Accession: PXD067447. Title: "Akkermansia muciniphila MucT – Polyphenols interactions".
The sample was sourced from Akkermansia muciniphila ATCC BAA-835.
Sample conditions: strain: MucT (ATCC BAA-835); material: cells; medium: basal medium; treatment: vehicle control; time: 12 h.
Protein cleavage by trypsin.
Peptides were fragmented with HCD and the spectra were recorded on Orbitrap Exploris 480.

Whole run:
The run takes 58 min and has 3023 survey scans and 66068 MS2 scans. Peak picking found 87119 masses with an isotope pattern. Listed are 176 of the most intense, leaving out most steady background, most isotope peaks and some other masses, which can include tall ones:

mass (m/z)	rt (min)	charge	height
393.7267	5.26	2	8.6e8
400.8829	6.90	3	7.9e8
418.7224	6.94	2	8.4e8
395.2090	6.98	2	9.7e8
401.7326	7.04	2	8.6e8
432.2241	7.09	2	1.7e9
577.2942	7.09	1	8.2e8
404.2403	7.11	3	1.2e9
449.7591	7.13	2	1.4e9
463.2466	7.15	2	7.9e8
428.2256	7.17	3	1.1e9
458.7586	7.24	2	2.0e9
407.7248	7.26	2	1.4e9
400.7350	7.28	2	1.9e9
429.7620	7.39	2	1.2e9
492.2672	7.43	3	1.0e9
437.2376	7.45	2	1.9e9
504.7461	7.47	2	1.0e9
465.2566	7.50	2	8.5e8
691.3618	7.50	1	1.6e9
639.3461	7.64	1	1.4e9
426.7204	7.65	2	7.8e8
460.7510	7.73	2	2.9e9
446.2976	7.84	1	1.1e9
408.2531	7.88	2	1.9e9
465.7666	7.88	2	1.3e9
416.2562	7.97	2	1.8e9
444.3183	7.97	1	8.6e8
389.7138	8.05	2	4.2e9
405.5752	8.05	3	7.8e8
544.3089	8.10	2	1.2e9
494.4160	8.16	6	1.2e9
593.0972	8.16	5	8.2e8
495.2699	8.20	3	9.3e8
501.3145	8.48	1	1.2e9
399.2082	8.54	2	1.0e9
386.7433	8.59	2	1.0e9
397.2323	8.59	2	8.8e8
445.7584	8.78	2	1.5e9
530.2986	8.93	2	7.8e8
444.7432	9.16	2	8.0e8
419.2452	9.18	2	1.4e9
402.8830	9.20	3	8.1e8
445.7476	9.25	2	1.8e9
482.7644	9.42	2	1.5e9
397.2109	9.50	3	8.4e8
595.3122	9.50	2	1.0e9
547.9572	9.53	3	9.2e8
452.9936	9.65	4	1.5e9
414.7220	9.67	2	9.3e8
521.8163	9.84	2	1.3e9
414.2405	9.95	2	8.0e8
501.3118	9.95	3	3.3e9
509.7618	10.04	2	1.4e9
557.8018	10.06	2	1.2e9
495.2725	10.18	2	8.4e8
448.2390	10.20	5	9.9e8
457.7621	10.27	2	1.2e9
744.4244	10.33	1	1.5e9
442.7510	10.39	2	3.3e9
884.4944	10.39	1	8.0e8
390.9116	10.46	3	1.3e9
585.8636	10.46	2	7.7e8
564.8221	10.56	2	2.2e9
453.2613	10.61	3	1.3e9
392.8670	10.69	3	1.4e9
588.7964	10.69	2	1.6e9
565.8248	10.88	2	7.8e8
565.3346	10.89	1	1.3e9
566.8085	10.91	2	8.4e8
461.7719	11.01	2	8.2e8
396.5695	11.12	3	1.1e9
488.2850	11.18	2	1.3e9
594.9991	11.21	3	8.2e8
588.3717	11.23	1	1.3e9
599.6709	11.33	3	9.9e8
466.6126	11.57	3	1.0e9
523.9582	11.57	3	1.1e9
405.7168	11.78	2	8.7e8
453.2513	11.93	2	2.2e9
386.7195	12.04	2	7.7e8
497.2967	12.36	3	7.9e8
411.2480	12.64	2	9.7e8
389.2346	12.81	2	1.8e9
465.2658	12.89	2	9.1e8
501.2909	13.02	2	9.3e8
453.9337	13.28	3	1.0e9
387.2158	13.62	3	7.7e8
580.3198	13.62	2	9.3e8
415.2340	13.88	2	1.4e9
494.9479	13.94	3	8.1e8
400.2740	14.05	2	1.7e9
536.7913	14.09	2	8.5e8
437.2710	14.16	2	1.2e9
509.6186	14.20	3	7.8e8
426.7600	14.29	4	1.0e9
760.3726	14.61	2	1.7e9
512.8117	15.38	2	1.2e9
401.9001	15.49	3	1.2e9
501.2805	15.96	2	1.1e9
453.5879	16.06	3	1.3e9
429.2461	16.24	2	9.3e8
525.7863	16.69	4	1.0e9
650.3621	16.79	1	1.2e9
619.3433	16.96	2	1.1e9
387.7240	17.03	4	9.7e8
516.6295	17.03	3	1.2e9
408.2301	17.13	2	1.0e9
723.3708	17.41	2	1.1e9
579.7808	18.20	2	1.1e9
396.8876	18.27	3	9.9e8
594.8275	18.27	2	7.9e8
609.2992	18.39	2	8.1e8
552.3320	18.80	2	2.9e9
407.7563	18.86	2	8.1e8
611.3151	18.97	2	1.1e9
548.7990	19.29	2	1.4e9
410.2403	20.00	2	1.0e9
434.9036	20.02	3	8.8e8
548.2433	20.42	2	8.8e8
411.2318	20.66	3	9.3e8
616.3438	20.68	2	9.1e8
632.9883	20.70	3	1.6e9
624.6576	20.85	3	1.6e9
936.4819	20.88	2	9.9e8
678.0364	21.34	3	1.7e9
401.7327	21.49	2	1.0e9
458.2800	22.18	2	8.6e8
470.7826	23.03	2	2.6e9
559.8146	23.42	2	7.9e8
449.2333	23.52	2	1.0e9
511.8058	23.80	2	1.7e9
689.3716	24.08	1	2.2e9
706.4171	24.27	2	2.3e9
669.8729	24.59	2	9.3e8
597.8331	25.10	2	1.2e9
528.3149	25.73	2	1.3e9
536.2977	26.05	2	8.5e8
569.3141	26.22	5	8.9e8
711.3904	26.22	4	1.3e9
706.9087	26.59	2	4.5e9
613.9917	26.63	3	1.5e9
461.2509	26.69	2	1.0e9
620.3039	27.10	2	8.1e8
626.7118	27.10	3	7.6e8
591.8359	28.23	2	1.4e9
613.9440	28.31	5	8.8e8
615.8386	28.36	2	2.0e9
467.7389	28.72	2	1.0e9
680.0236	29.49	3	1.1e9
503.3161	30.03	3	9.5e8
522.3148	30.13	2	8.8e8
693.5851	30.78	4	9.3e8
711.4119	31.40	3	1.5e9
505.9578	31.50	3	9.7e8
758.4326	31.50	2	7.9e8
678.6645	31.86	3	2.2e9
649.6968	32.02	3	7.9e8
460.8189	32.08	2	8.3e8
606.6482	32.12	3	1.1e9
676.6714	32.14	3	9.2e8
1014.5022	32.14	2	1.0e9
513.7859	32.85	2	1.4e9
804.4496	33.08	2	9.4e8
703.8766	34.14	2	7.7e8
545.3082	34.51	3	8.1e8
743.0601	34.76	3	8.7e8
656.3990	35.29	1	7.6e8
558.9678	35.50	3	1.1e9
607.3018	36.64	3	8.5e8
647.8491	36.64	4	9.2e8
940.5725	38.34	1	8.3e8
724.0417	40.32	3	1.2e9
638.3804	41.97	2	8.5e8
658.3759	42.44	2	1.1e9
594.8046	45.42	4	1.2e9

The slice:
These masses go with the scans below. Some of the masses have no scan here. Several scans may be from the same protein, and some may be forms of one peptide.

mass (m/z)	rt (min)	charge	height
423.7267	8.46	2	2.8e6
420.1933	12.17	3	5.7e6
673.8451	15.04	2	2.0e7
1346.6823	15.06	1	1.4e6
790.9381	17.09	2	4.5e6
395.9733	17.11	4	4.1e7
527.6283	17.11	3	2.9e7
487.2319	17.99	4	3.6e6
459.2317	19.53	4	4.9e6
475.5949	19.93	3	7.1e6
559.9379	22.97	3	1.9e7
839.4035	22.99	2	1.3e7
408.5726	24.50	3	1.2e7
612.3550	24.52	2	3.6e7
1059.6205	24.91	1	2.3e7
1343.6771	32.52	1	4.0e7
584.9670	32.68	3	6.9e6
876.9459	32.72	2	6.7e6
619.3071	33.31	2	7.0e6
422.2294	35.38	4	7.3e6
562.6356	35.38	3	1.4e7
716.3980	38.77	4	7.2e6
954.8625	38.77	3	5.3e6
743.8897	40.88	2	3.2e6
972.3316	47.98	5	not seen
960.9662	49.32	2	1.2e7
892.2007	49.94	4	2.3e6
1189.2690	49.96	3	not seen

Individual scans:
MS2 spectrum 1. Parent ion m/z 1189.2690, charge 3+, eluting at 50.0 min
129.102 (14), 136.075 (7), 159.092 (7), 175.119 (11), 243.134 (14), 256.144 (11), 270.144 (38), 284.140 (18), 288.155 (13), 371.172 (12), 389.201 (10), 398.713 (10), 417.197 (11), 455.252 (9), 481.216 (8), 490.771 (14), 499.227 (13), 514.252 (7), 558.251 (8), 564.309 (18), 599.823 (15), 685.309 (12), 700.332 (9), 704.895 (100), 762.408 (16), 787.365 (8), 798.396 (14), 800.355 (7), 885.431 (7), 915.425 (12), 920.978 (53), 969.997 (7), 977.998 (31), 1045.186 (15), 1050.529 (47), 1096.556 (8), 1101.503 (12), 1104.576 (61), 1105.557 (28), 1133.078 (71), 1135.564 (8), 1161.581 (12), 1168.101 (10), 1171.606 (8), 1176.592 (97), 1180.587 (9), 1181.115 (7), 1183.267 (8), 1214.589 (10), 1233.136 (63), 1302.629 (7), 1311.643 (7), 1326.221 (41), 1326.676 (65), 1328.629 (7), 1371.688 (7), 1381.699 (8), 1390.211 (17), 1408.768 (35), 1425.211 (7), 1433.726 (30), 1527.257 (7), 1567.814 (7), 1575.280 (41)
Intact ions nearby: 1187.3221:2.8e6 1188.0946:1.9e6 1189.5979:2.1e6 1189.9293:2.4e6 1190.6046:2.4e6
Matches: {"SSLEPWSQWLSGPGVNPGYDPLAFAIQEAHRR": "90%"}
Protein: Fibronectin type-III domain-containing protein (Amuc_1593, B2ULM6)
Peak identities: 175.119 y1, 398.713 y6^2, 455.252 y7^2, 490.771 y8^2, 564.309 y9^2, 599.823 y10^2, 1408.768 y12, 704.895 y12^2, 762.408 y13^2, 920.978 y16^2, 977.998 y17^2, 1104.576 y20^2, 1133.078 y21^2, 1176.592 y22^2, 1233.136 y23^2, 1390.211 y25^2, 1433.726 y26^2, 1575.280 y28^2, 288.155 b3, 417.197 b4, 514.252 b5, 700.332 b6, 787.365 b7, 915.425 b8, 1101.503 b9, 1214.589 b10, 1381.699 y25-17^2, 1425.211 y26-17^2, 270.144 b3-18, 389.201 a4, 1183.267 precursor-18^3, 243.134 internal LE, 256.144 internal PW-28, 284.140 internal PW, 371.172 internal PWS, 499.227 internal PWSQ, 685.309 internal PWSQW, 798.396 internal PWSQWL, 136.075 immonium Y, 159.092 immonium W

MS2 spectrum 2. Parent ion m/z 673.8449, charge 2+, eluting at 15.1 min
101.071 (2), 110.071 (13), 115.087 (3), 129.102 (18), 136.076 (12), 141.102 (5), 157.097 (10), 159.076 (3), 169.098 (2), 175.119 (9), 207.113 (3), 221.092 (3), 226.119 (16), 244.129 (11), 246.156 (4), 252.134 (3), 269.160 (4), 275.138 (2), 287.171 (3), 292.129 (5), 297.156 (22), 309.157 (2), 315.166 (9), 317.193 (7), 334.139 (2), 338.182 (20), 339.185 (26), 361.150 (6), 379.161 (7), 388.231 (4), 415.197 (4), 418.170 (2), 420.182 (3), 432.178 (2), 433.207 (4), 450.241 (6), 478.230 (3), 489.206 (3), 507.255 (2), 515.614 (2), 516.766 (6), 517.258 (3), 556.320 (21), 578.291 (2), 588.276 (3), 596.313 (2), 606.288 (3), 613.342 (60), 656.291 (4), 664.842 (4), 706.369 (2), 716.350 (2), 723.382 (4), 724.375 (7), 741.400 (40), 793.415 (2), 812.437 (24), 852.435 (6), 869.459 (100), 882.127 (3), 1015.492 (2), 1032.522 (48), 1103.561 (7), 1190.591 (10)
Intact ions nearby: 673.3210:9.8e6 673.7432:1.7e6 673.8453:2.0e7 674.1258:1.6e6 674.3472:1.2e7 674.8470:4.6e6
Matches: {"GVSAYGAQGPAAAAR": "99%"}
Protein: Fibronectin type-III domain-containing protein (Amuc_1593, B2ULM6)
Peak identities: 175.119 y1, 246.156 y2, 317.193 y3, 388.231 y4, 556.320 y6, 613.342 y7, 741.400 y8, 812.437 y9, 869.459 y10, 1032.522 y11, 516.766 y11^2, 1103.561 y12, 1190.591 y13, 157.097 b2, 244.129 b3, 315.166 b4, 478.230 b5, 606.288 b7, 596.313 y7-17, 724.375 y8-17, 852.435 y10-17, 1015.492 y11-17, 226.119 b3-18, 297.156 b4-18, 588.276 b7-18, 129.102 a2, 287.171 a4, 578.291 a7, 664.842 precursor-18^2, 141.102 internal PA-28, 159.076 internal SA, 169.098 internal PA, 221.092 internal YG, 292.129 internal AYG, 379.161 internal SAYG, 101.071 immonium Q, 136.076 immonium Y

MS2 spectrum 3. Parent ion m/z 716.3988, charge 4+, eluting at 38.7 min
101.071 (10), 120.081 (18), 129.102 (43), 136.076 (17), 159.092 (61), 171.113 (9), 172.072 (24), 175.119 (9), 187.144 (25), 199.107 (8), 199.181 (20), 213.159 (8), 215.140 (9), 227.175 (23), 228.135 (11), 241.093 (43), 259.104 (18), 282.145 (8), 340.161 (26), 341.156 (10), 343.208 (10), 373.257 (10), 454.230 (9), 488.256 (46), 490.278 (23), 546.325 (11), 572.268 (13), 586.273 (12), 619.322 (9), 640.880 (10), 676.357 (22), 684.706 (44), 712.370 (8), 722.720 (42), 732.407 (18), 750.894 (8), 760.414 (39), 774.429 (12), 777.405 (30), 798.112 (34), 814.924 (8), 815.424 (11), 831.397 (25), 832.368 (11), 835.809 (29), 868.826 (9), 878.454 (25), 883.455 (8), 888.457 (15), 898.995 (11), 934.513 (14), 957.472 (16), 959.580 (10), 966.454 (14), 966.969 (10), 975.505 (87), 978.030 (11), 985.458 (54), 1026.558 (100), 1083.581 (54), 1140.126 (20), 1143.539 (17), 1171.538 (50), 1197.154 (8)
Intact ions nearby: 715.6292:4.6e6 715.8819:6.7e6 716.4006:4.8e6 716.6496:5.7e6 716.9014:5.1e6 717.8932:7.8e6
Matches: {"NGSVLLINPSASASRDHALKVIMDVVR": "99%"}
Protein: Fibronectin type-III domain-containing protein (Amuc_1593, B2ULM6)
Peak identities: 175.119 y1, 373.257 y3, 619.322 y5, 732.407 y6, 959.580 y8, 640.880 y11^2, 898.995 y16^2, 934.513 y17^2, 978.030 y18^2, 1026.558 y19^2, 684.706 y19^3, 1083.581 y20^2, 722.720 y20^3, 1140.126 y21^2, 760.414 y21^3, 798.112 y22^3, 835.809 y23^3, 868.826 y24^3, 172.072 b2, 259.104 b3, 241.093 b3-18, 340.161 b4-18, 454.230 b5-17, 199.181 internal LL-28, 213.159 internal VL, 227.175 internal LL, 228.135 internal IN
Likely co-fragmented peptide: TLDERTDPGWPTTWFAPR [z=3] - 215.140 b2, 343.208 y3, 490.278 y4, 676.357 y5, 777.405 y6, 878.454 y7, 975.505 y8, 985.458 b9, 1171.538 b10

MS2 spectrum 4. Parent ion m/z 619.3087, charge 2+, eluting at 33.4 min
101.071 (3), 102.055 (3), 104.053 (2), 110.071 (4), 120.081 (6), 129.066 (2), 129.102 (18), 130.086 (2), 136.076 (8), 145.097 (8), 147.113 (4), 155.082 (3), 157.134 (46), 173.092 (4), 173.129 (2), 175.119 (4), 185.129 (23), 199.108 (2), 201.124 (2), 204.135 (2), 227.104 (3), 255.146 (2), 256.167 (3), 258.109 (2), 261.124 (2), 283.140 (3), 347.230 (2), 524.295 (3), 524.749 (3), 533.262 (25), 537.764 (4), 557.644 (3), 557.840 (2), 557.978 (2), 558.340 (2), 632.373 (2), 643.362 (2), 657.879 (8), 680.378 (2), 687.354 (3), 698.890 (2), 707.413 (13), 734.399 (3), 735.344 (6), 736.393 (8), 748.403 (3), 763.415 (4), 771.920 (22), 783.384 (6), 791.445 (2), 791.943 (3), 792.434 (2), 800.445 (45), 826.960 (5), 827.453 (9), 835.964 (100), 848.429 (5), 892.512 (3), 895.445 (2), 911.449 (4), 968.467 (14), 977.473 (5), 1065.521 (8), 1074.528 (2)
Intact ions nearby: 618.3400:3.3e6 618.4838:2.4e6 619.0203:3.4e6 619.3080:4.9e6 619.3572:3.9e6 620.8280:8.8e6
Matches: {"TAPGQCFWSIK": "99%"}
Protein: Fibronectin type-III domain-containing protein (Amuc_1593, B2ULM6)
Peak identities: 147.113 y1, 347.230 y3, 680.378 y5, 783.384 y6, 911.449 y7, 968.467 y8, 1065.521 y9, 533.262 y9^2, 173.092 b2, 129.102 y1-18, 130.086 y1-17, 524.749 y9-17^2, 155.082 b2-18, 145.097 a2, 101.071 immonium Q, 120.081 immonium F
Likely co-fragmented peptide: RPAQAYPSEKEVDEIMEKISR [z=4] - 175.119 y1, 524.295 b5, 632.373 y5, 687.354 b6, 763.415 y6

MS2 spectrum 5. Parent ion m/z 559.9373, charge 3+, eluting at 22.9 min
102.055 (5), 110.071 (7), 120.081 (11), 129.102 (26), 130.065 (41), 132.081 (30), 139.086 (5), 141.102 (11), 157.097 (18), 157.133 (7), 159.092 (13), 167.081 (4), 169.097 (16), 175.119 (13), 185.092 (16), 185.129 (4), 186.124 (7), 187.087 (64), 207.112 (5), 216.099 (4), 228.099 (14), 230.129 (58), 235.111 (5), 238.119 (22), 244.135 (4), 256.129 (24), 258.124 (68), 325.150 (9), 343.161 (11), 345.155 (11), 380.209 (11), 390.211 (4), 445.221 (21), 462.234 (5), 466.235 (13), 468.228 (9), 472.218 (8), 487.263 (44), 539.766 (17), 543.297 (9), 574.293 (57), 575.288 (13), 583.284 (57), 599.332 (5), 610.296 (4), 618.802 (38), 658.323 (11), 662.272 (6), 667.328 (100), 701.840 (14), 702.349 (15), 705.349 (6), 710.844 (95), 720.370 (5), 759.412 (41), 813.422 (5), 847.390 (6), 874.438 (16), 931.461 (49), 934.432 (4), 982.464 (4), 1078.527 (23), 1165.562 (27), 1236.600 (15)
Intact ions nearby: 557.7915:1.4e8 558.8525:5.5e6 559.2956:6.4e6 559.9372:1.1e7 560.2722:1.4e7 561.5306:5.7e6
Matches: {"AWSPASFGDGKSPSQR": "99%"}
Protein: Fibronectin type-III domain-containing protein (Amuc_1593, B2ULM6)
Peak identities: 175.119 y1, 390.211 y3, 487.263 y4, 244.135 y4^2, 574.293 y5, 759.412 y7, 380.209 y7^2, 874.438 y8, 931.461 y9, 466.235 y9^2, 1078.527 y10, 539.766 y10^2, 1165.562 y11, 583.284 y11^2, 1236.600 y12, 618.802 y12^2, 667.328 y13^2, 445.221 y13^3, 710.844 y14^2, 258.124 b2, 345.155 b3, 658.323 y13-18^2, 701.840 y14-18^2, 230.129 a2, 141.102 internal PA-28, 157.097 internal SP-28, 167.081 internal SP-18, 169.097 internal PA, 185.092 internal SP, 186.124 internal GK, 216.099 internal SQ, 238.119 internal SPA-18, 256.129 internal SPA, 343.161 internal SPAS, 120.081 immonium F, 159.092 immonium W

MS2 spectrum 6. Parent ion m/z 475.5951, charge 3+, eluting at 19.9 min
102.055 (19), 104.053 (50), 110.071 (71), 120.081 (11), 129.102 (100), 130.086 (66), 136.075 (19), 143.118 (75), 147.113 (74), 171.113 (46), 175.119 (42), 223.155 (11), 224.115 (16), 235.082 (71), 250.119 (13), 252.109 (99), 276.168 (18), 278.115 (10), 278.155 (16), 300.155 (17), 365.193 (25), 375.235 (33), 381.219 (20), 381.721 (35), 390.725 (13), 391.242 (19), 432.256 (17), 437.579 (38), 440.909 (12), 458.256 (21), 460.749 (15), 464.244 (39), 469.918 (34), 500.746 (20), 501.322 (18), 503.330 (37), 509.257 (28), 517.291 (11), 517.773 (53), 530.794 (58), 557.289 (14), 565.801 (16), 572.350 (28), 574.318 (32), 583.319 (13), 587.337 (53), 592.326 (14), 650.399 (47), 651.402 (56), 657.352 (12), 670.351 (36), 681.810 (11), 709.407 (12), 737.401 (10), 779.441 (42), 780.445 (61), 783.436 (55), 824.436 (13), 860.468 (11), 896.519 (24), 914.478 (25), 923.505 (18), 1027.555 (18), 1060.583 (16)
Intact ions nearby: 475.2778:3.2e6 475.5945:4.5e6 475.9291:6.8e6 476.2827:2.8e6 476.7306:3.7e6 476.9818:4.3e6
Matches: {"NHISLTRPDLMK": "99%"}
Protein: Fibronectin type-III domain-containing protein (Amuc_1593, B2ULM6)
Peak identities: 147.113 y1, 278.155 y2, 391.242 y3, 860.468 y7, 1060.583 y9, 530.794 y9^2, 587.337 y10^2, 437.579 y11^3, 252.109 b2, 365.193 b3, 517.773 b9^2, 574.318 b10^2, 129.102 y1-18, 130.086 y1-17, 235.082 b2-17, 509.257 b9-17^2, 565.801 b10-17^2, 224.115 a2, 469.918 precursor-17^3, 104.053 immonium M, 110.071 immonium H
Likely co-fragmented peptide: GLEFKVTR [z=2] - 171.113 b2, 175.119 y1, 276.168 y2, 300.155 b3, 375.235 y3, 503.330 y4, 650.399 y5, 779.441 y6

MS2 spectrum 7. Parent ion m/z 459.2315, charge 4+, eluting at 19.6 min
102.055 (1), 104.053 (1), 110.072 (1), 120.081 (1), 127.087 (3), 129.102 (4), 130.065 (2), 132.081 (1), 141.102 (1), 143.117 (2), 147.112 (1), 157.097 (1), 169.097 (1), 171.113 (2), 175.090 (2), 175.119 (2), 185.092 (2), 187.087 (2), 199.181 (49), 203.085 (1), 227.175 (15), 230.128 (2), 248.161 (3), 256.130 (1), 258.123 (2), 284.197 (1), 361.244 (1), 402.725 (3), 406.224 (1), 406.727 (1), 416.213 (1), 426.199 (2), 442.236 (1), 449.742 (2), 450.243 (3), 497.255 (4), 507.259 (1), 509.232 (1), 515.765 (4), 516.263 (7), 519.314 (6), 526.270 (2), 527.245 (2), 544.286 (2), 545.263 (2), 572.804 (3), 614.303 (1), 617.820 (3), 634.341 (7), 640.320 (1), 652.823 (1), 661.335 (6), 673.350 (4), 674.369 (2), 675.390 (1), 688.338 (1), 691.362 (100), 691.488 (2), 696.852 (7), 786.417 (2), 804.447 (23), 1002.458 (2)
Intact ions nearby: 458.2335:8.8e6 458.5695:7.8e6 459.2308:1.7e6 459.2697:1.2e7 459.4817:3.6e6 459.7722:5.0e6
Relative to scan 5, the neutral mass is about 156.11 Da heavier. Recurring here: scan 5's b2 and y1. Moved by the same mass, divided by the ion's charge: scan 5's y9^2 to 544.286 (y10^2 here), y10^2 to 617.820 (y11^2 here), y11^2 to 661.335 (y12^2 here), y12^2 to 696.852 (y13^2 here), y13^3 to 497.255 (y14^3 here).
Matches: {"AWSPASFGDGKSPSQRR": "90%"}
Protein: Fibronectin type-III domain-containing protein (Amuc_1593, B2ULM6)
Peak identities: 175.119 y1, 544.286 y10^2, 617.820 y11^2, 661.335 y12^2, 696.852 y13^2, 497.255 y14^3, 526.270 y15^3, 258.123 b2, 449.742 y8-17^2, 507.259 y9-17^2, 652.823 y12-17^2, 688.338 y13-17^2, 230.128 a2, 120.081 immonium F

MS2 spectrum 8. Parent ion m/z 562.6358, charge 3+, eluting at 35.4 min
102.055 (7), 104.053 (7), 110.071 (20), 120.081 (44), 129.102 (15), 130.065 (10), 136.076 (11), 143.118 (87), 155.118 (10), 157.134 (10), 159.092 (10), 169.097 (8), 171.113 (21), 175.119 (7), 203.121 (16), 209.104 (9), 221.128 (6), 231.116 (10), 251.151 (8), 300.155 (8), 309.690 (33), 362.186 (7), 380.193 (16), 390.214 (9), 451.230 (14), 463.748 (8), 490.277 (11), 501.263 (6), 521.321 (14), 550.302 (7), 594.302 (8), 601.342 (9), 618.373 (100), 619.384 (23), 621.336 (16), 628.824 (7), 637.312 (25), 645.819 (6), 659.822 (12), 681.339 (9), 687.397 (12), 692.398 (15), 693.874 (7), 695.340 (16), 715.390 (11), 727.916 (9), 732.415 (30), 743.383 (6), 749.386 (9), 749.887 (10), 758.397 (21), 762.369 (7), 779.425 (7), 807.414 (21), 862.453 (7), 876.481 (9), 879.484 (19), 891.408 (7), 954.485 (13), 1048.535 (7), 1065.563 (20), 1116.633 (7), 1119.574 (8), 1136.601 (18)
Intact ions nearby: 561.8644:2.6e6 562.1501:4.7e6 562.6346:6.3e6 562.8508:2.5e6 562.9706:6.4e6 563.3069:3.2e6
Matches: {"GIELHAWFNPFRAK": "99%"}
Protein: Fibronectin type-III domain-containing protein (Amuc_1593, B2ULM6)
Peak identities: 521.321 y4, 618.373 y5, 309.690 y5^2, 732.415 y6, 879.484 y7, 1065.563 y8, 1136.601 y9, 693.874 y11^2, 758.397 y12^2, 171.113 b2, 300.155 b3, 550.302 b5, 621.336 b6, 807.414 b7, 954.485 b8, 129.102 y1-18, 601.342 y5-17, 715.390 y6-17, 862.453 y7-17, 1048.535 y8-17, 1119.574 y9-17, 628.824 y10-17^2, 749.386 y12-18^2, 749.887 y12-17^2, 143.118 a2, 779.425 a7, 209.104 internal HA, 251.151 internal LH, 380.193 internal ELH, 451.230 internal ELHA, 102.055 immonium E, 110.071 immonium H, 120.081 immonium F, 159.092 immonium W

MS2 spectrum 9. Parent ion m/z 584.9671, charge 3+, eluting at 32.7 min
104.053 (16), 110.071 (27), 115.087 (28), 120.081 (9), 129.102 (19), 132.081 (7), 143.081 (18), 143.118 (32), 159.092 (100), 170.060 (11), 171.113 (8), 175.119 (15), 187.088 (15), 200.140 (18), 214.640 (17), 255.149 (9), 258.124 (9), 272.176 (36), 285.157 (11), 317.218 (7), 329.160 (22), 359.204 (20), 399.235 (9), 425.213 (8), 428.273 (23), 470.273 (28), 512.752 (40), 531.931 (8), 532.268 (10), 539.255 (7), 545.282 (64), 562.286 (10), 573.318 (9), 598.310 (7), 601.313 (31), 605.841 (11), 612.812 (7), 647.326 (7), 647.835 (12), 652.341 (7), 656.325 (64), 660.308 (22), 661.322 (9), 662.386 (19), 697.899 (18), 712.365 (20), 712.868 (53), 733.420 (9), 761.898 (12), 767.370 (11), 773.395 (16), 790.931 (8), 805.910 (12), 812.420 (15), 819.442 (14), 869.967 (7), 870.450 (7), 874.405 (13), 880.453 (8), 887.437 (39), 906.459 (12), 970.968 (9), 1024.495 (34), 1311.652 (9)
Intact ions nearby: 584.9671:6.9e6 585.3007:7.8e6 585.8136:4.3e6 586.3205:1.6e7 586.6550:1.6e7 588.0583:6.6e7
Matches: {"AAWISTVHNIDWPSR": "98%"}
Protein: Fibronectin type-III domain-containing protein (Amuc_1593, B2ULM6)
Peak identities: 175.119 y1, 359.204 y3, 545.282 y4, 660.308 y5, 773.395 y6, 887.437 y7, 1024.495 y8, 512.752 y8^2, 562.286 y9^2, 612.812 y10^2, 1311.652 y11, 656.325 y11^2, 712.868 y12^2, 805.910 y13^2, 143.081 b2, 329.160 b3, 647.326 y11-18^2, 115.087 a2, 258.124 internal AW, 425.213 internal STVH, 110.071 immonium H, 159.092 immonium W

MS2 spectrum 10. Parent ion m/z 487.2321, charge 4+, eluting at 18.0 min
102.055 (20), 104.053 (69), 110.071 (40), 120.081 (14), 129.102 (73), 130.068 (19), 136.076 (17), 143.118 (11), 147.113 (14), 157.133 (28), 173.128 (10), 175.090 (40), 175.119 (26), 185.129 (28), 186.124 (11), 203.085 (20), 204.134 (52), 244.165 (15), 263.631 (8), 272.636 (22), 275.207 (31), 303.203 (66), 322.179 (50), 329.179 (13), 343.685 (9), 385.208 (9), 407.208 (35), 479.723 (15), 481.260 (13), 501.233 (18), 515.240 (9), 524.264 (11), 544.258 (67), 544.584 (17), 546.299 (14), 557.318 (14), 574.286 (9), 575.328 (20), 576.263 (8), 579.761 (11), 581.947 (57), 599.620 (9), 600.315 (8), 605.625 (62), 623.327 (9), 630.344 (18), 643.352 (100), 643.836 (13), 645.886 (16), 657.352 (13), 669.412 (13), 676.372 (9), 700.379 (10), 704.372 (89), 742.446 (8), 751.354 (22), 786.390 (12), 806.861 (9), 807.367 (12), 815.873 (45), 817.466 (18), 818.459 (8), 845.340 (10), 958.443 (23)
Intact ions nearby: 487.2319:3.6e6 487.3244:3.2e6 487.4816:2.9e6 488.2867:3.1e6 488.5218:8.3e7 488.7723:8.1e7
Matches: {"MALESRHYGDELHTMR": "99%"}
Protein: tRNA-dihydrouridine synthase (Amuc_1587, B2ULM0)
Peak identities: 175.119 y1, 407.208 y3, 272.636 y4^2, 657.352 y5, 329.179 y5^2, 786.390 y6, 958.443 y8, 479.723 y8^2, 751.354 y12^2, 501.233 y12^3, 815.873 y13^2, 581.947 y14^3, 605.625 y15^3, 203.085 b2, 263.631 y4-18^2, 806.861 y13-18^2, 807.367 y13-17^2, 175.090 a2, 157.133 internal AL-28, 185.129 internal AL, 102.055 immonium E, 104.053 immonium M, 110.071 immonium H, 136.076 immonium Y

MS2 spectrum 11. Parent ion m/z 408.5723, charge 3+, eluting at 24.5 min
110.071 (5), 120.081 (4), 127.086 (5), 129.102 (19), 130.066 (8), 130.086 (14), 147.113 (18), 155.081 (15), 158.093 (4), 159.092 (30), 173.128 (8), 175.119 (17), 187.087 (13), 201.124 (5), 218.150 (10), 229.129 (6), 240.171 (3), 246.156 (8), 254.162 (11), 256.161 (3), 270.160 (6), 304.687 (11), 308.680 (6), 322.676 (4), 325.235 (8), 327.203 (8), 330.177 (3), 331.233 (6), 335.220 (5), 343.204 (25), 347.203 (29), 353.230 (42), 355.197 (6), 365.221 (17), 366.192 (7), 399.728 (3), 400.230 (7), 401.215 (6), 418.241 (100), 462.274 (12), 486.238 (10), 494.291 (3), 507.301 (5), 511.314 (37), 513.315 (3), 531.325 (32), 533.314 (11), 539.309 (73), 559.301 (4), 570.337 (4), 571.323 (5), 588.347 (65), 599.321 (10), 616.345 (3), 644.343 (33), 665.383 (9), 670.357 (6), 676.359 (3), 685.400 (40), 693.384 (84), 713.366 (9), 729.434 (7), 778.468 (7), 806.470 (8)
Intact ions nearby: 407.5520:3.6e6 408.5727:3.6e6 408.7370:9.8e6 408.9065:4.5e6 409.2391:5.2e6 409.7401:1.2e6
Matches: {"RPVWPGIATAR": "99%"}
Protein: Fibronectin type-III domain-containing protein (Amuc_1593, B2ULM6)
Peak identities: 175.119 y1, 246.156 y2, 347.203 y3, 418.241 y4, 531.325 y5, 588.347 y6, 685.400 y7, 343.204 y7^2, 254.162 b2, 353.230 b3, 539.309 b4, 270.160 b4^2, 693.384 b6, 806.470 b7, 158.093 y1-17, 229.129 y2-17, 330.177 y3-17, 400.230 y4-18, 401.215 y4-17, 513.315 y5-18, 570.337 y6-18, 571.323 y6-17, 335.220 b3-18, 676.359 b6-17, 325.235 a3, 511.314 a4, 778.468 a7, 127.086 internal PG-28, 155.081 internal PG, 159.092 immonium W

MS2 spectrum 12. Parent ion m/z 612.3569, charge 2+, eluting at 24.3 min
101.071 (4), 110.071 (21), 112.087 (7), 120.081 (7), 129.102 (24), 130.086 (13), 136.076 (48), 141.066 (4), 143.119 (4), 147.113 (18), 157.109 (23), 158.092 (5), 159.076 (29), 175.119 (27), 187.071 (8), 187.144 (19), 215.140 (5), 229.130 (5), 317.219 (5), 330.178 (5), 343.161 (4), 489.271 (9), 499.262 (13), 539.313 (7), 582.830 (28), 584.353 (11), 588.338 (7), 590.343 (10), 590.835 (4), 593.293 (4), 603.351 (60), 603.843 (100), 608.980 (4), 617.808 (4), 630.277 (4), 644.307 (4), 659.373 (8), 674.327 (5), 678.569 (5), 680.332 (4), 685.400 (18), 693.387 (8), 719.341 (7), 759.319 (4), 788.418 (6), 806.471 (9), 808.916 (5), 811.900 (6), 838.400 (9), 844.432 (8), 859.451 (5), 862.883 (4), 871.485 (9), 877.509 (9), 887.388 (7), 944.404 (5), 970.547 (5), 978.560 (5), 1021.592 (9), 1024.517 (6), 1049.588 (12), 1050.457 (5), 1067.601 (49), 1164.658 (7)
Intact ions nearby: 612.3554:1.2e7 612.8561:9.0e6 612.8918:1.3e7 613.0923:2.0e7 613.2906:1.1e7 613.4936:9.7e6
Same neutral mass as scan 11, in a different charge state and at about the same time. Shared peaks include that scan's b4, b6, b7, y1, y6 and y7.
Matches: {"RPVWPGIATAR": "99%"}
Protein: Fibronectin type-III domain-containing protein (Amuc_1593, B2ULM6)
Peak identities: 175.119 y1, 588.338 y6, 685.400 y7, 871.485 y8, 970.547 y9, 1067.601 y10, 539.313 b4, 693.387 b6, 806.471 b7, 877.509 b8, 978.560 b9, 1049.588 b10, 157.109 y1-18, 158.092 y1-17, 229.130 y2-17, 330.178 y3-17, 1021.592 a10, 603.351 precursor-18^2, 603.843 precursor-17^2, 112.087 immonium R-17
Likely co-fragmented peptide: DAYQDSRDAVDHAADRTADKAEAVGDAVK [z=5] - 147.113 y1, 187.071 b2, 317.219 y3, 489.271 y5, 659.373 y7, 788.418 y8, 859.451 y9

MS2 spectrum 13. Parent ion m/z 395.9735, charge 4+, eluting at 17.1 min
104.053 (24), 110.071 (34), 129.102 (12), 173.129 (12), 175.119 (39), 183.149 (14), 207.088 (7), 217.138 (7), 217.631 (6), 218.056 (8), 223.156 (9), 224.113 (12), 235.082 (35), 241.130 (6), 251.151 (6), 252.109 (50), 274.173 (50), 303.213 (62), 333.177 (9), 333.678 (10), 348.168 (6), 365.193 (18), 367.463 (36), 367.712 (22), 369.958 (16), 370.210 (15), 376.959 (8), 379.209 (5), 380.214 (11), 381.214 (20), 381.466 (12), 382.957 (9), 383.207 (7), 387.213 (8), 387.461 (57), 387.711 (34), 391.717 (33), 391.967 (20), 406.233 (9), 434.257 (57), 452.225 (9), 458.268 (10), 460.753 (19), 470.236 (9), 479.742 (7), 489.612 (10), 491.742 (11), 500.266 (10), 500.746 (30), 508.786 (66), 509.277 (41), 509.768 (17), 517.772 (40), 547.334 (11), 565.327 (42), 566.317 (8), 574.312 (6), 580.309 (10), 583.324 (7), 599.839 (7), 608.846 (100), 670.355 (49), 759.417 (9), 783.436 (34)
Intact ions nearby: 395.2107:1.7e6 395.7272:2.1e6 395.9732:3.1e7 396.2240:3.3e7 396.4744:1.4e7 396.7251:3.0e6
Compared with scan 6, the neutral mass is about 156.10 Da heavier. The peaks in common include that scan's b2, b3, b9^2 and b10^2. Moved by the same mass, divided by the ion's charge: scan 6's y1 to 303.213 (y2 here), y2 to 434.257 (y3 here), y3 to 547.334 (y4 here), y9^2 to 608.846 (y10^2 here), y11^3 to 489.612 (y12^3 here).
Matches: {"NHISLTRPDLMKR": "99%"}
Protein: Fibronectin type-III domain-containing protein (Amuc_1593, B2ULM6)
Peak identities: 175.119 y1, 303.213 y2, 434.257 y3, 217.631 y3^2, 547.334 y4, 274.173 y4^2, 759.417 y6, 380.214 y6^2, 458.268 y7^2, 508.786 y8^2, 565.327 y9^2, 608.846 y10^2, 406.233 y10^3, 489.612 y12^3, 367.463 y12^4, 252.109 b2, 365.193 b3, 452.225 b4, 333.678 b6^2, 517.772 b9^2, 574.312 b10^2, 383.207 b10^3, 500.266 y8-17^2, 599.839 y10-18^2, 235.082 b2-17, 348.168 b3-17, 224.113 a2, 391.717 precursor-17^4, 223.156 internal HI-28, 251.151 internal HI, 470.236 internal TRPD, 104.053 immonium M, 110.071 immonium H, 367.712 y12^4 isotope, 391.967 precursor-17^4 isotope

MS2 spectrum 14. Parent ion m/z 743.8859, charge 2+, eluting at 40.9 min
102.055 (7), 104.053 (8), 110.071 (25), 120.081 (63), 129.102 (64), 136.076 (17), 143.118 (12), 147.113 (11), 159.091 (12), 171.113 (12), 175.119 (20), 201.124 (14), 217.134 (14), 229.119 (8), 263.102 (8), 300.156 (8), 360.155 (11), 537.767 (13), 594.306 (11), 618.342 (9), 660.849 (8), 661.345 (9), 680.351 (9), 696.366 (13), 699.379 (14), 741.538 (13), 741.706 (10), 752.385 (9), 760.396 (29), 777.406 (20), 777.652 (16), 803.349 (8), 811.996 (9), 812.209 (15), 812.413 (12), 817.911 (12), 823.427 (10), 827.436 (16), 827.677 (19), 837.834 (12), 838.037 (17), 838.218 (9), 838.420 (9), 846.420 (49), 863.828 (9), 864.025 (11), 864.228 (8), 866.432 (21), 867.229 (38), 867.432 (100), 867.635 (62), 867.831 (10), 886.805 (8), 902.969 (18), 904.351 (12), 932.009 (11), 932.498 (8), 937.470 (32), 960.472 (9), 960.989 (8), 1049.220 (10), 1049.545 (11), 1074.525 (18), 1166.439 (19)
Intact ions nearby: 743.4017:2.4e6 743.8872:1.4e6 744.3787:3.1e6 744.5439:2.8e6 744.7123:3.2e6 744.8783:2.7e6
Against scan 8, this peptide measures about 199.13 Da lighter. Recurring here: scan 8's b2 and b3. Shifted by that mass, divided by the ion's charge: that scan's y7 to 680.351 (y5 here), y8 to 866.432 (y6 here), y9 to 937.470 (y7 here), y11^2 to 594.306 (y9^2 here).
Matches: {"GIELHAWFNPFR": "99%"}
Protein: Fibronectin type-III domain-containing protein (Amuc_1593, B2ULM6)
Peak identities: 175.119 y1, 680.351 y5, 866.432 y6, 937.470 y7, 1074.525 y8, 537.767 y8^2, 594.306 y9^2, 171.113 b2, 300.156 b3, 143.118 a2, 102.055 immonium E, 110.071 immonium H, 120.081 immonium F, 159.091 immonium W

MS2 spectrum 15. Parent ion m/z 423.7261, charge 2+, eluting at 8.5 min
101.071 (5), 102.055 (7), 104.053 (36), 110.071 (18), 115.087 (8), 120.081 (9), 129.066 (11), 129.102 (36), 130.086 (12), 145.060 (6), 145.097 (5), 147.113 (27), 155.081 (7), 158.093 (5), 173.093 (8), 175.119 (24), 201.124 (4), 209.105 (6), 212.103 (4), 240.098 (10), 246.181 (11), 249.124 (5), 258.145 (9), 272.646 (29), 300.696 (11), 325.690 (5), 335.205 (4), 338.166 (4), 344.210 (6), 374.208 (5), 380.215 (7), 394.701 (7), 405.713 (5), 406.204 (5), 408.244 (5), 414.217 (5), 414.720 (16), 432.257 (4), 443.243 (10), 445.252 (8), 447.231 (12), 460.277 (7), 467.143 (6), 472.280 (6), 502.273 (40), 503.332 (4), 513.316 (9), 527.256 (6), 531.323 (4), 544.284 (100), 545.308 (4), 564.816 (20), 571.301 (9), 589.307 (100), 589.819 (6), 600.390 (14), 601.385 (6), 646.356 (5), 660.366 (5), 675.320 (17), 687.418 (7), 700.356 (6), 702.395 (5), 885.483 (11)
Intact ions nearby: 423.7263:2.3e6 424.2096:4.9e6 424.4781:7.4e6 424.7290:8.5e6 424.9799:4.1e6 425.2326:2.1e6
Matches: {"SGLSGAAQR": "99%"}
Protein: Fibronectin type-III domain-containing protein (Amuc_1593, B2ULM6)
Peak identities: 175.119 y1, 445.252 y4, 502.273 y5, 589.307 y6, 702.395 y7, 145.060 b2, 258.145 b3, 158.093 y1-17, 571.301 y6-18, 414.720 precursor-18^2, 101.071 immonium Q
Likely co-fragmented peptide: M(+15.99)KTFSAKPQEVERK [z=4] - 147.113 y1, 432.257 y3, 531.323 y4, 660.366 y5, 885.483 y7

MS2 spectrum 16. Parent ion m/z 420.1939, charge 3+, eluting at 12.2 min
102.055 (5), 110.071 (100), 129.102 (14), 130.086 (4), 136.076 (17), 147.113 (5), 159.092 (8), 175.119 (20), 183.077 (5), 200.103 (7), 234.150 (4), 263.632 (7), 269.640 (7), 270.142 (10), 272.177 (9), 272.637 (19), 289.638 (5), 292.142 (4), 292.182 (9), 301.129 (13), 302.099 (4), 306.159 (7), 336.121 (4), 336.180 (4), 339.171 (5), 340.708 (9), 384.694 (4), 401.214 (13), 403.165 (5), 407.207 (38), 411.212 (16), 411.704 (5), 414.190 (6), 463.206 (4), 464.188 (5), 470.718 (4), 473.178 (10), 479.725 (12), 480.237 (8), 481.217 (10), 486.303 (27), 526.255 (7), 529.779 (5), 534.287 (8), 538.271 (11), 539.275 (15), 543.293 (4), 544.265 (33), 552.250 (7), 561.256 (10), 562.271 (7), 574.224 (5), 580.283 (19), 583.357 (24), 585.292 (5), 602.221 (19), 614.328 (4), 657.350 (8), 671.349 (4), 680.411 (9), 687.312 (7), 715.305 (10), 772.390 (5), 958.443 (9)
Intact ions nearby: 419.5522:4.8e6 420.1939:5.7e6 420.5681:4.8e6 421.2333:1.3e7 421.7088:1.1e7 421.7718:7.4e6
Relative to scan 10, the neutral mass is about 687.34 Da lighter. Shared peaks include scan 10's y1, y3, y4^2, y5, y8 and y8^2.
Matches: {"HYGDELHTMR": "99%"}
Protein: tRNA-dihydrouridine synthase (Amuc_1587, B2ULM0)
Peak identities: 175.119 y1, 306.159 y2, 407.207 y3, 544.265 y4, 272.637 y4^2, 657.350 y5, 958.443 y8, 479.725 y8^2, 561.256 y9^2, 301.129 b2, 473.178 b4, 602.221 b5, 715.305 b6, 526.255 y4-18, 263.632 y4-18^2, 384.694 y6-18^2, 470.718 y8-18^2, 552.250 y9-18^2, 574.224 a5, 687.312 a6, 414.190 precursor-18^3, 302.099 internal GDE, 336.121 internal YGD, 102.055 immonium E, 110.071 immonium H, 136.076 immonium Y
Likely co-fragmented peptide: QSHGAVPPPTLR [z=3] - 481.217 b5, 486.303 y4, 580.283 b6, 583.357 y5, 680.411 y6

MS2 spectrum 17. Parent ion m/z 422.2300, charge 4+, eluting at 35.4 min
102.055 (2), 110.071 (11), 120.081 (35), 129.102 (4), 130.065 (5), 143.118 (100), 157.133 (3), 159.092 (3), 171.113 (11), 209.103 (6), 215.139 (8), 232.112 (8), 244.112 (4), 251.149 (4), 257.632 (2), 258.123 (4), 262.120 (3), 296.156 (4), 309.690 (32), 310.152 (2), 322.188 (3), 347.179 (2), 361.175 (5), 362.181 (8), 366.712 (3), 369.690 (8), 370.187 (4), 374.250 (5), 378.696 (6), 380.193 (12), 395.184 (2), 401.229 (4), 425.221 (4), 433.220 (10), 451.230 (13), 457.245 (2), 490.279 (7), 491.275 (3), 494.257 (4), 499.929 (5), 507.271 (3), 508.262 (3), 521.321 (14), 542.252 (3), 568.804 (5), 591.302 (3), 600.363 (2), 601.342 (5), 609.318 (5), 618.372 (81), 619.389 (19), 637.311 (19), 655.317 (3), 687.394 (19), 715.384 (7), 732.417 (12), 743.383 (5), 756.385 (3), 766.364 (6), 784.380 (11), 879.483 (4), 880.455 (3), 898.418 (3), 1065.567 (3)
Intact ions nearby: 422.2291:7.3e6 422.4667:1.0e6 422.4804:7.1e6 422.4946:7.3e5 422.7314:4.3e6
Same neutral mass as scan 8, at another charge and at about the same time. Shared peaks include scan 8's b2, y4, y5, y5^2, y6, y7 and y8.
Matches: {"GIELHAWFNPFRAK": "99%"}
Protein: Fibronectin type-III domain-containing protein (Amuc_1593, B2ULM6)
Peak identities: 374.250 y3, 521.321 y4, 618.372 y5, 309.690 y5^2, 732.417 y6, 366.712 y6^2, 879.483 y7, 1065.567 y8, 568.804 y9^2, 425.221 y10^3, 171.113 b2, 129.102 y1-18, 601.342 y5-17, 715.384 y6-17, 143.118 a2, 209.103 internal HA, 251.149 internal LH, 258.123 internal AW, 262.120 internal FN, 322.188 internal LHA, 362.181 internal ELH-18, 380.193 internal ELH, 395.184 internal HAW, 401.229 internal PFR, 451.230 internal ELHA, 542.252 internal HAWF, 102.055 immonium E, 110.071 immonium H, 120.081 immonium F, 159.092 immonium W

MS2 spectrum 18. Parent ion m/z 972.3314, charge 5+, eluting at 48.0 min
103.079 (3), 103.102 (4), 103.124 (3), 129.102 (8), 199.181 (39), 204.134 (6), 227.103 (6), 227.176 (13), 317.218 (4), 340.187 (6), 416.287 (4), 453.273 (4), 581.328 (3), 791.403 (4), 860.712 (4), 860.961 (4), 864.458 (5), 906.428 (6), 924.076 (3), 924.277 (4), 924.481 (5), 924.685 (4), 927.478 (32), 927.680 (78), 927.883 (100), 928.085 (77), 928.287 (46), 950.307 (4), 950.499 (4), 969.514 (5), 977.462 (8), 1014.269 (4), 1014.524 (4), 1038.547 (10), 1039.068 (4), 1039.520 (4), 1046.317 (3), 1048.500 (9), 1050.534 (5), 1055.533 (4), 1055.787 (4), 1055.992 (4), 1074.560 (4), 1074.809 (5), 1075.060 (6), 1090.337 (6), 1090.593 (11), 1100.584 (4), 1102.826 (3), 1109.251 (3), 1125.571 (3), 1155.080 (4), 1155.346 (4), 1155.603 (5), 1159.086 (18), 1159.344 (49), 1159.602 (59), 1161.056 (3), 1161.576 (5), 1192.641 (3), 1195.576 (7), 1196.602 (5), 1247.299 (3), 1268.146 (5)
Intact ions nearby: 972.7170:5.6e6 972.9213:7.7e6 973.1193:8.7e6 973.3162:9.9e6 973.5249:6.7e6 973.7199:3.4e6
Matches: not identified

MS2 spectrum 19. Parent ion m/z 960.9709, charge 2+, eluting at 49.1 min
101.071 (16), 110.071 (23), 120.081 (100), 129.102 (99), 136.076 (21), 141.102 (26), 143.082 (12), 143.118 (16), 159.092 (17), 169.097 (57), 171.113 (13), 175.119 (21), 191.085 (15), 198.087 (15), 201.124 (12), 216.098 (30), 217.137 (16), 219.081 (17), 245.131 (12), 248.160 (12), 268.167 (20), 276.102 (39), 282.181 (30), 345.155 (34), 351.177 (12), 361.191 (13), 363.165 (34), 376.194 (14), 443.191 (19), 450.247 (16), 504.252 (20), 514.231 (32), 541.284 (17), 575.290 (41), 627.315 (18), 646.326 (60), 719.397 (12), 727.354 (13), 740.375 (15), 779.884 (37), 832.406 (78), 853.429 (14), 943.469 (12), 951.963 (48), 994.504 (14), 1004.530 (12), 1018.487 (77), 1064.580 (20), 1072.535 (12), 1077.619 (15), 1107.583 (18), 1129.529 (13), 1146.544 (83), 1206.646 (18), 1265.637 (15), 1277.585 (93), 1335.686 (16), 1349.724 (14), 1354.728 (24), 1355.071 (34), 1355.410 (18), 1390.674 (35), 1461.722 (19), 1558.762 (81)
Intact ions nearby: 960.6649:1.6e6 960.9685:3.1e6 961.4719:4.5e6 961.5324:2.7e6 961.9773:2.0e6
Matches: {"QSFPALMQWWAAQNSR": "90%"}
Protein: Fibronectin type-III domain-containing protein (Amuc_1593, B2ULM6)
Peak identities: 175.119 y1, 376.194 y3, 504.252 y4, 575.290 y5, 646.326 y6, 832.406 y7, 1018.487 y8, 1146.544 y9, 1277.585 y10, 1390.674 y11, 1558.762 y13, 779.884 y13^2, 216.098 b2, 363.165 b3, 198.087 b2-18, 345.155 b3-18, 443.191 b4-17, 514.231 b5-17, 627.315 b6-17, 101.071 a1, 951.963 precursor-18^2, 141.102 internal PA-28, 143.082 internal AA, 169.097 internal PA, 217.137 internal LM-28, 245.131 internal LM, 282.181 internal PAL, 541.284 internal PALMQ, 120.081 immonium F, 159.092 immonium W
Likely co-fragmented peptide: MKTLLEVLQAGTDYLAR [z=2] - 361.191 b3, 1107.583 y10, 1206.646 y11, 1335.686 y12

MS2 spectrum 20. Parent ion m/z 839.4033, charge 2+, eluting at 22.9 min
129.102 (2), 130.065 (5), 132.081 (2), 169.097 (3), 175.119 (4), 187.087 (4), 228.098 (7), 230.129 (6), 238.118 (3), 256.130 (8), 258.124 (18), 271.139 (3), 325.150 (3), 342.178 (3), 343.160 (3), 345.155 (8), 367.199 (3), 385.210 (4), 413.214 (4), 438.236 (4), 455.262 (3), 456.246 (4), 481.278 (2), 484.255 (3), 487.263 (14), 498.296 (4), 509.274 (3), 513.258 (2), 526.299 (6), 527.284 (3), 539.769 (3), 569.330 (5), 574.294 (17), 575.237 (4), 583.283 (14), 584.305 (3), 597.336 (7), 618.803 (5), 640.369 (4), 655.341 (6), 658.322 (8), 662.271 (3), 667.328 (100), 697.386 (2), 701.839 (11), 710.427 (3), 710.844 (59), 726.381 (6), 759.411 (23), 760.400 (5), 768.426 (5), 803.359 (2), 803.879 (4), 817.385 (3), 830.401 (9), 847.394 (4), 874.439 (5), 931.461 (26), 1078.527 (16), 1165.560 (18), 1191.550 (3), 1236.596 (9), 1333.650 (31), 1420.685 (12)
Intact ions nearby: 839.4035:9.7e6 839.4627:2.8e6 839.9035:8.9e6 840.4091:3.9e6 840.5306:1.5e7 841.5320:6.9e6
The same neutral mass as scan 5, at another charge and at about the same time. Shared peaks include scan 5's y10, y10^2, y11, y11^2, y12, y12^2, y13^2 and y14^2.
Matches: {"AWSPASFGDGKSPSQR": "99%"}
Protein: Fibronectin type-III domain-containing protein (Amuc_1593, B2ULM6)
Peak identities: 175.119 y1, 487.263 y4, 574.294 y5, 759.411 y7, 874.439 y8, 931.461 y9, 1078.527 y10, 539.769 y10^2, 1165.560 y11, 583.283 y11^2, 1236.596 y12, 618.803 y12^2, 1333.650 y13, 667.328 y13^2, 1420.685 y14, 710.844 y14^2, 803.879 y15^2, 258.124 b2, 345.155 b3, 1191.550 b12, 658.322 y13-18^2, 701.839 y14-18^2, 230.129 a2, 830.401 precursor-18^2, 169.097 internal PA, 238.118 internal SPA-18, 256.130 internal SPA, 343.160 internal SPAS

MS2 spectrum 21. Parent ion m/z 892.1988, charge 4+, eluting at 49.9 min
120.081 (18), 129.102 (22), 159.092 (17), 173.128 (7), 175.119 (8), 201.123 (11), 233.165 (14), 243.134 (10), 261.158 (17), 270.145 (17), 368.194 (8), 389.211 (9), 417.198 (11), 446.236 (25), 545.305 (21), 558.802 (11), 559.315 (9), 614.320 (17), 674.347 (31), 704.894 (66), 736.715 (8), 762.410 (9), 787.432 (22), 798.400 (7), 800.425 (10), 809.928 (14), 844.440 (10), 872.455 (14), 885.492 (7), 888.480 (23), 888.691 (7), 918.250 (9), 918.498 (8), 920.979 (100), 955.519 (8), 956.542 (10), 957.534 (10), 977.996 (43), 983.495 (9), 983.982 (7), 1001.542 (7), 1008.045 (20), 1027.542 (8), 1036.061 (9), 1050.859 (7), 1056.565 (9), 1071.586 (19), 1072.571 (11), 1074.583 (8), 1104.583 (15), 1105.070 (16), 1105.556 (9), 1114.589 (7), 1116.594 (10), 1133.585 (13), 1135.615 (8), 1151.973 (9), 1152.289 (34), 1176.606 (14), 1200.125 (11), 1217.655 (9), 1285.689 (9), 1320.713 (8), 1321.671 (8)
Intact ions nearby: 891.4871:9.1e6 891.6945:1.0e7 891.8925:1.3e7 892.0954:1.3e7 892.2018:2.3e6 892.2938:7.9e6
Same neutral mass as scan 1, at another charge and at about the same time. Recurring here: scan 1's b4, y1, y12^2, y13^2, y16^2, y17^2, y20^2 and y22^2.
Matches: {"SSLEPWSQWLSGPGVNPGYDPLAFAIQEAHRR": "90%"}
Protein: Fibronectin type-III domain-containing protein (Amuc_1593, B2ULM6)
Peak identities: 175.119 y1, 704.894 y12^2, 762.410 y13^2, 872.455 y15^2, 920.979 y16^2, 614.320 y16^3, 977.996 y17^2, 1027.542 y18^2, 1104.583 y20^2, 736.715 y20^3, 1176.606 y22^2, 417.198 b4, 270.145 b3-18, 368.194 internal PGVN, 798.400 internal PWSQWL, 120.081 immonium F, 159.092 immonium W

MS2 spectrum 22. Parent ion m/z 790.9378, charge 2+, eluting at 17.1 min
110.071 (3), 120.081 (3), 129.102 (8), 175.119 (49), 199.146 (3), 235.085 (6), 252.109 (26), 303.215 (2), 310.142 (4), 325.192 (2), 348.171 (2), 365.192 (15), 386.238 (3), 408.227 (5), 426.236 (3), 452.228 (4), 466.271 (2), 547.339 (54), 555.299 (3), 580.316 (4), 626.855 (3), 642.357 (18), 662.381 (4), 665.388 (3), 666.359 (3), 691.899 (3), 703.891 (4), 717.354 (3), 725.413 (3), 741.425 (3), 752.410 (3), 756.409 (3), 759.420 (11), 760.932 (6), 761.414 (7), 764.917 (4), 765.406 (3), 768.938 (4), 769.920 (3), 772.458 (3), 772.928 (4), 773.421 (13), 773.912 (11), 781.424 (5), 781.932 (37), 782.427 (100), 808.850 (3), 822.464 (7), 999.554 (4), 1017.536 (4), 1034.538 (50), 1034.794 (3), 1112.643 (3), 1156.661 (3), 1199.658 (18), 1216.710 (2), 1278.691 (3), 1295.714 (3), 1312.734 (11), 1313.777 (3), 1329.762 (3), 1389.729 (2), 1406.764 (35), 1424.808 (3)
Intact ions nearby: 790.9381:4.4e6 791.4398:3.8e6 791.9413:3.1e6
Same neutral mass as scan 13, at another charge and at about the same time. The peaks in common include scan 13's b2, b3, b4, y1, y2, y4 and y6.
Matches: {"NHISLTRPDLMKR": "99%"}
Protein: Fibronectin type-III domain-containing protein (Amuc_1593, B2ULM6)
Peak identities: 175.119 y1, 303.215 y2, 547.339 y4, 759.420 y6, 1329.762 y11, 665.388 y11^2, 252.109 b2, 365.192 b3, 452.228 b4, 666.359 b6, 822.464 b7, 1034.538 b9, 1406.764 b12, 703.891 b12^2, 999.554 y8-17, 1199.658 y10-17, 1312.734 y11-17, 725.413 y12-17^2, 235.085 b2-17, 348.171 b3-17, 1389.729 b12-17, 781.932 precursor-18^2, 782.427 precursor-17^2, 110.071 immonium H

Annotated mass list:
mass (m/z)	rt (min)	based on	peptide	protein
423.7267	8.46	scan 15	SGLSGAAQR	Fibronectin type-III domain-containing protein (B2ULM6)
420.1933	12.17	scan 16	HYGDELHTMR	tRNA-dihydrouridine synthase (B2ULM0)
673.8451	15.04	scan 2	GVSAYGAQGPAAAAR	Fibronectin type-III domain-containing protein (B2ULM6)
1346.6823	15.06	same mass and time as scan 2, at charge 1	GVSAYGAQGPAAAAR	Fibronectin type-III domain-containing protein (B2ULM6)
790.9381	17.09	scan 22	NHISLTRPDLMKR	Fibronectin type-III domain-containing protein (B2ULM6)
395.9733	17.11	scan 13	NHISLTRPDLMKR	Fibronectin type-III domain-containing protein (B2ULM6)
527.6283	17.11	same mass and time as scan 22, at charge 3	NHISLTRPDLMKR	Fibronectin type-III domain-containing protein (B2ULM6)
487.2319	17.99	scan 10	MALESRHYGDELHTMR	tRNA-dihydrouridine synthase (B2ULM0)
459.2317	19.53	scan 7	AWSPASFGDGKSPSQRR	Fibronectin type-III domain-containing protein (B2ULM6)
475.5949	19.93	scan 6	NHISLTRPDLMK	Fibronectin type-III domain-containing protein (B2ULM6)
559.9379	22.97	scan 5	AWSPASFGDGKSPSQR	Fibronectin type-III domain-containing protein (B2ULM6)
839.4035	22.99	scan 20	AWSPASFGDGKSPSQR	Fibronectin type-III domain-containing protein (B2ULM6)
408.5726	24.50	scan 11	RPVWPGIATAR	Fibronectin type-III domain-containing protein (B2ULM6)
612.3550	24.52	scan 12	RPVWPGIATAR	Fibronectin type-III domain-containing protein (B2ULM6)
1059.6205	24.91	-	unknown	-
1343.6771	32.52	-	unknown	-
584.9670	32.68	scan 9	AAWISTVHNIDWPSR	Fibronectin type-III domain-containing protein (B2ULM6)
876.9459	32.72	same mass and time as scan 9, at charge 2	AAWISTVHNIDWPSR	Fibronectin type-III domain-containing protein (B2ULM6)
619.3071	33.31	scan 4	TAPGQCFWSIK	Fibronectin type-III domain-containing protein (B2ULM6)
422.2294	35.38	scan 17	GIELHAWFNPFRAK	Fibronectin type-III domain-containing protein (B2ULM6)
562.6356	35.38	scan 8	GIELHAWFNPFRAK	Fibronectin type-III domain-containing protein (B2ULM6)
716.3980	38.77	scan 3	NGSVLLINPSASASRDHALKVIMDVVR	Fibronectin type-III domain-containing protein (B2ULM6)
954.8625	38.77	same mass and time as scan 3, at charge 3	NGSVLLINPSASASRDHALKVIMDVVR	Fibronectin type-III domain-containing protein (B2ULM6)
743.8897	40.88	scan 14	GIELHAWFNPFR	Fibronectin type-III domain-containing protein (B2ULM6)
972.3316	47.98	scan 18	unknown	-
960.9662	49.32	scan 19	QSFPALMQWWAAQNSR	Fibronectin type-III domain-containing protein (B2ULM6)
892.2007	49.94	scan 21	SSLEPWSQWLSGPGVNPGYDPLAFAIQEAHRR	Fibronectin type-III domain-containing protein (B2ULM6)
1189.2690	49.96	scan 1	SSLEPWSQWLSGPGVNPGYDPLAFAIQEAHRR	Fibronectin type-III domain-containing protein (B2ULM6)

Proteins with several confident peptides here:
- Scans 1, 2, 3, 4, 5, 6, 7, 8, 9, 11, 12, 13, 14, 15, 17, 19, 20, 21 and 22: 14 peptides of Fibronectin type-III domain-containing protein (Amuc_1593, B2ULM6). These scans cover residues 40-63, 95-140, 150-189, 211-227, 305-331, 358-368 and 471-485 of its 486 residues.
- Scans 10 and 16: 2 peptides of tRNA-dihydrouridine synthase (Amuc_1587, B2ULM0). These scans cover residues 275-290 of its 334 residues.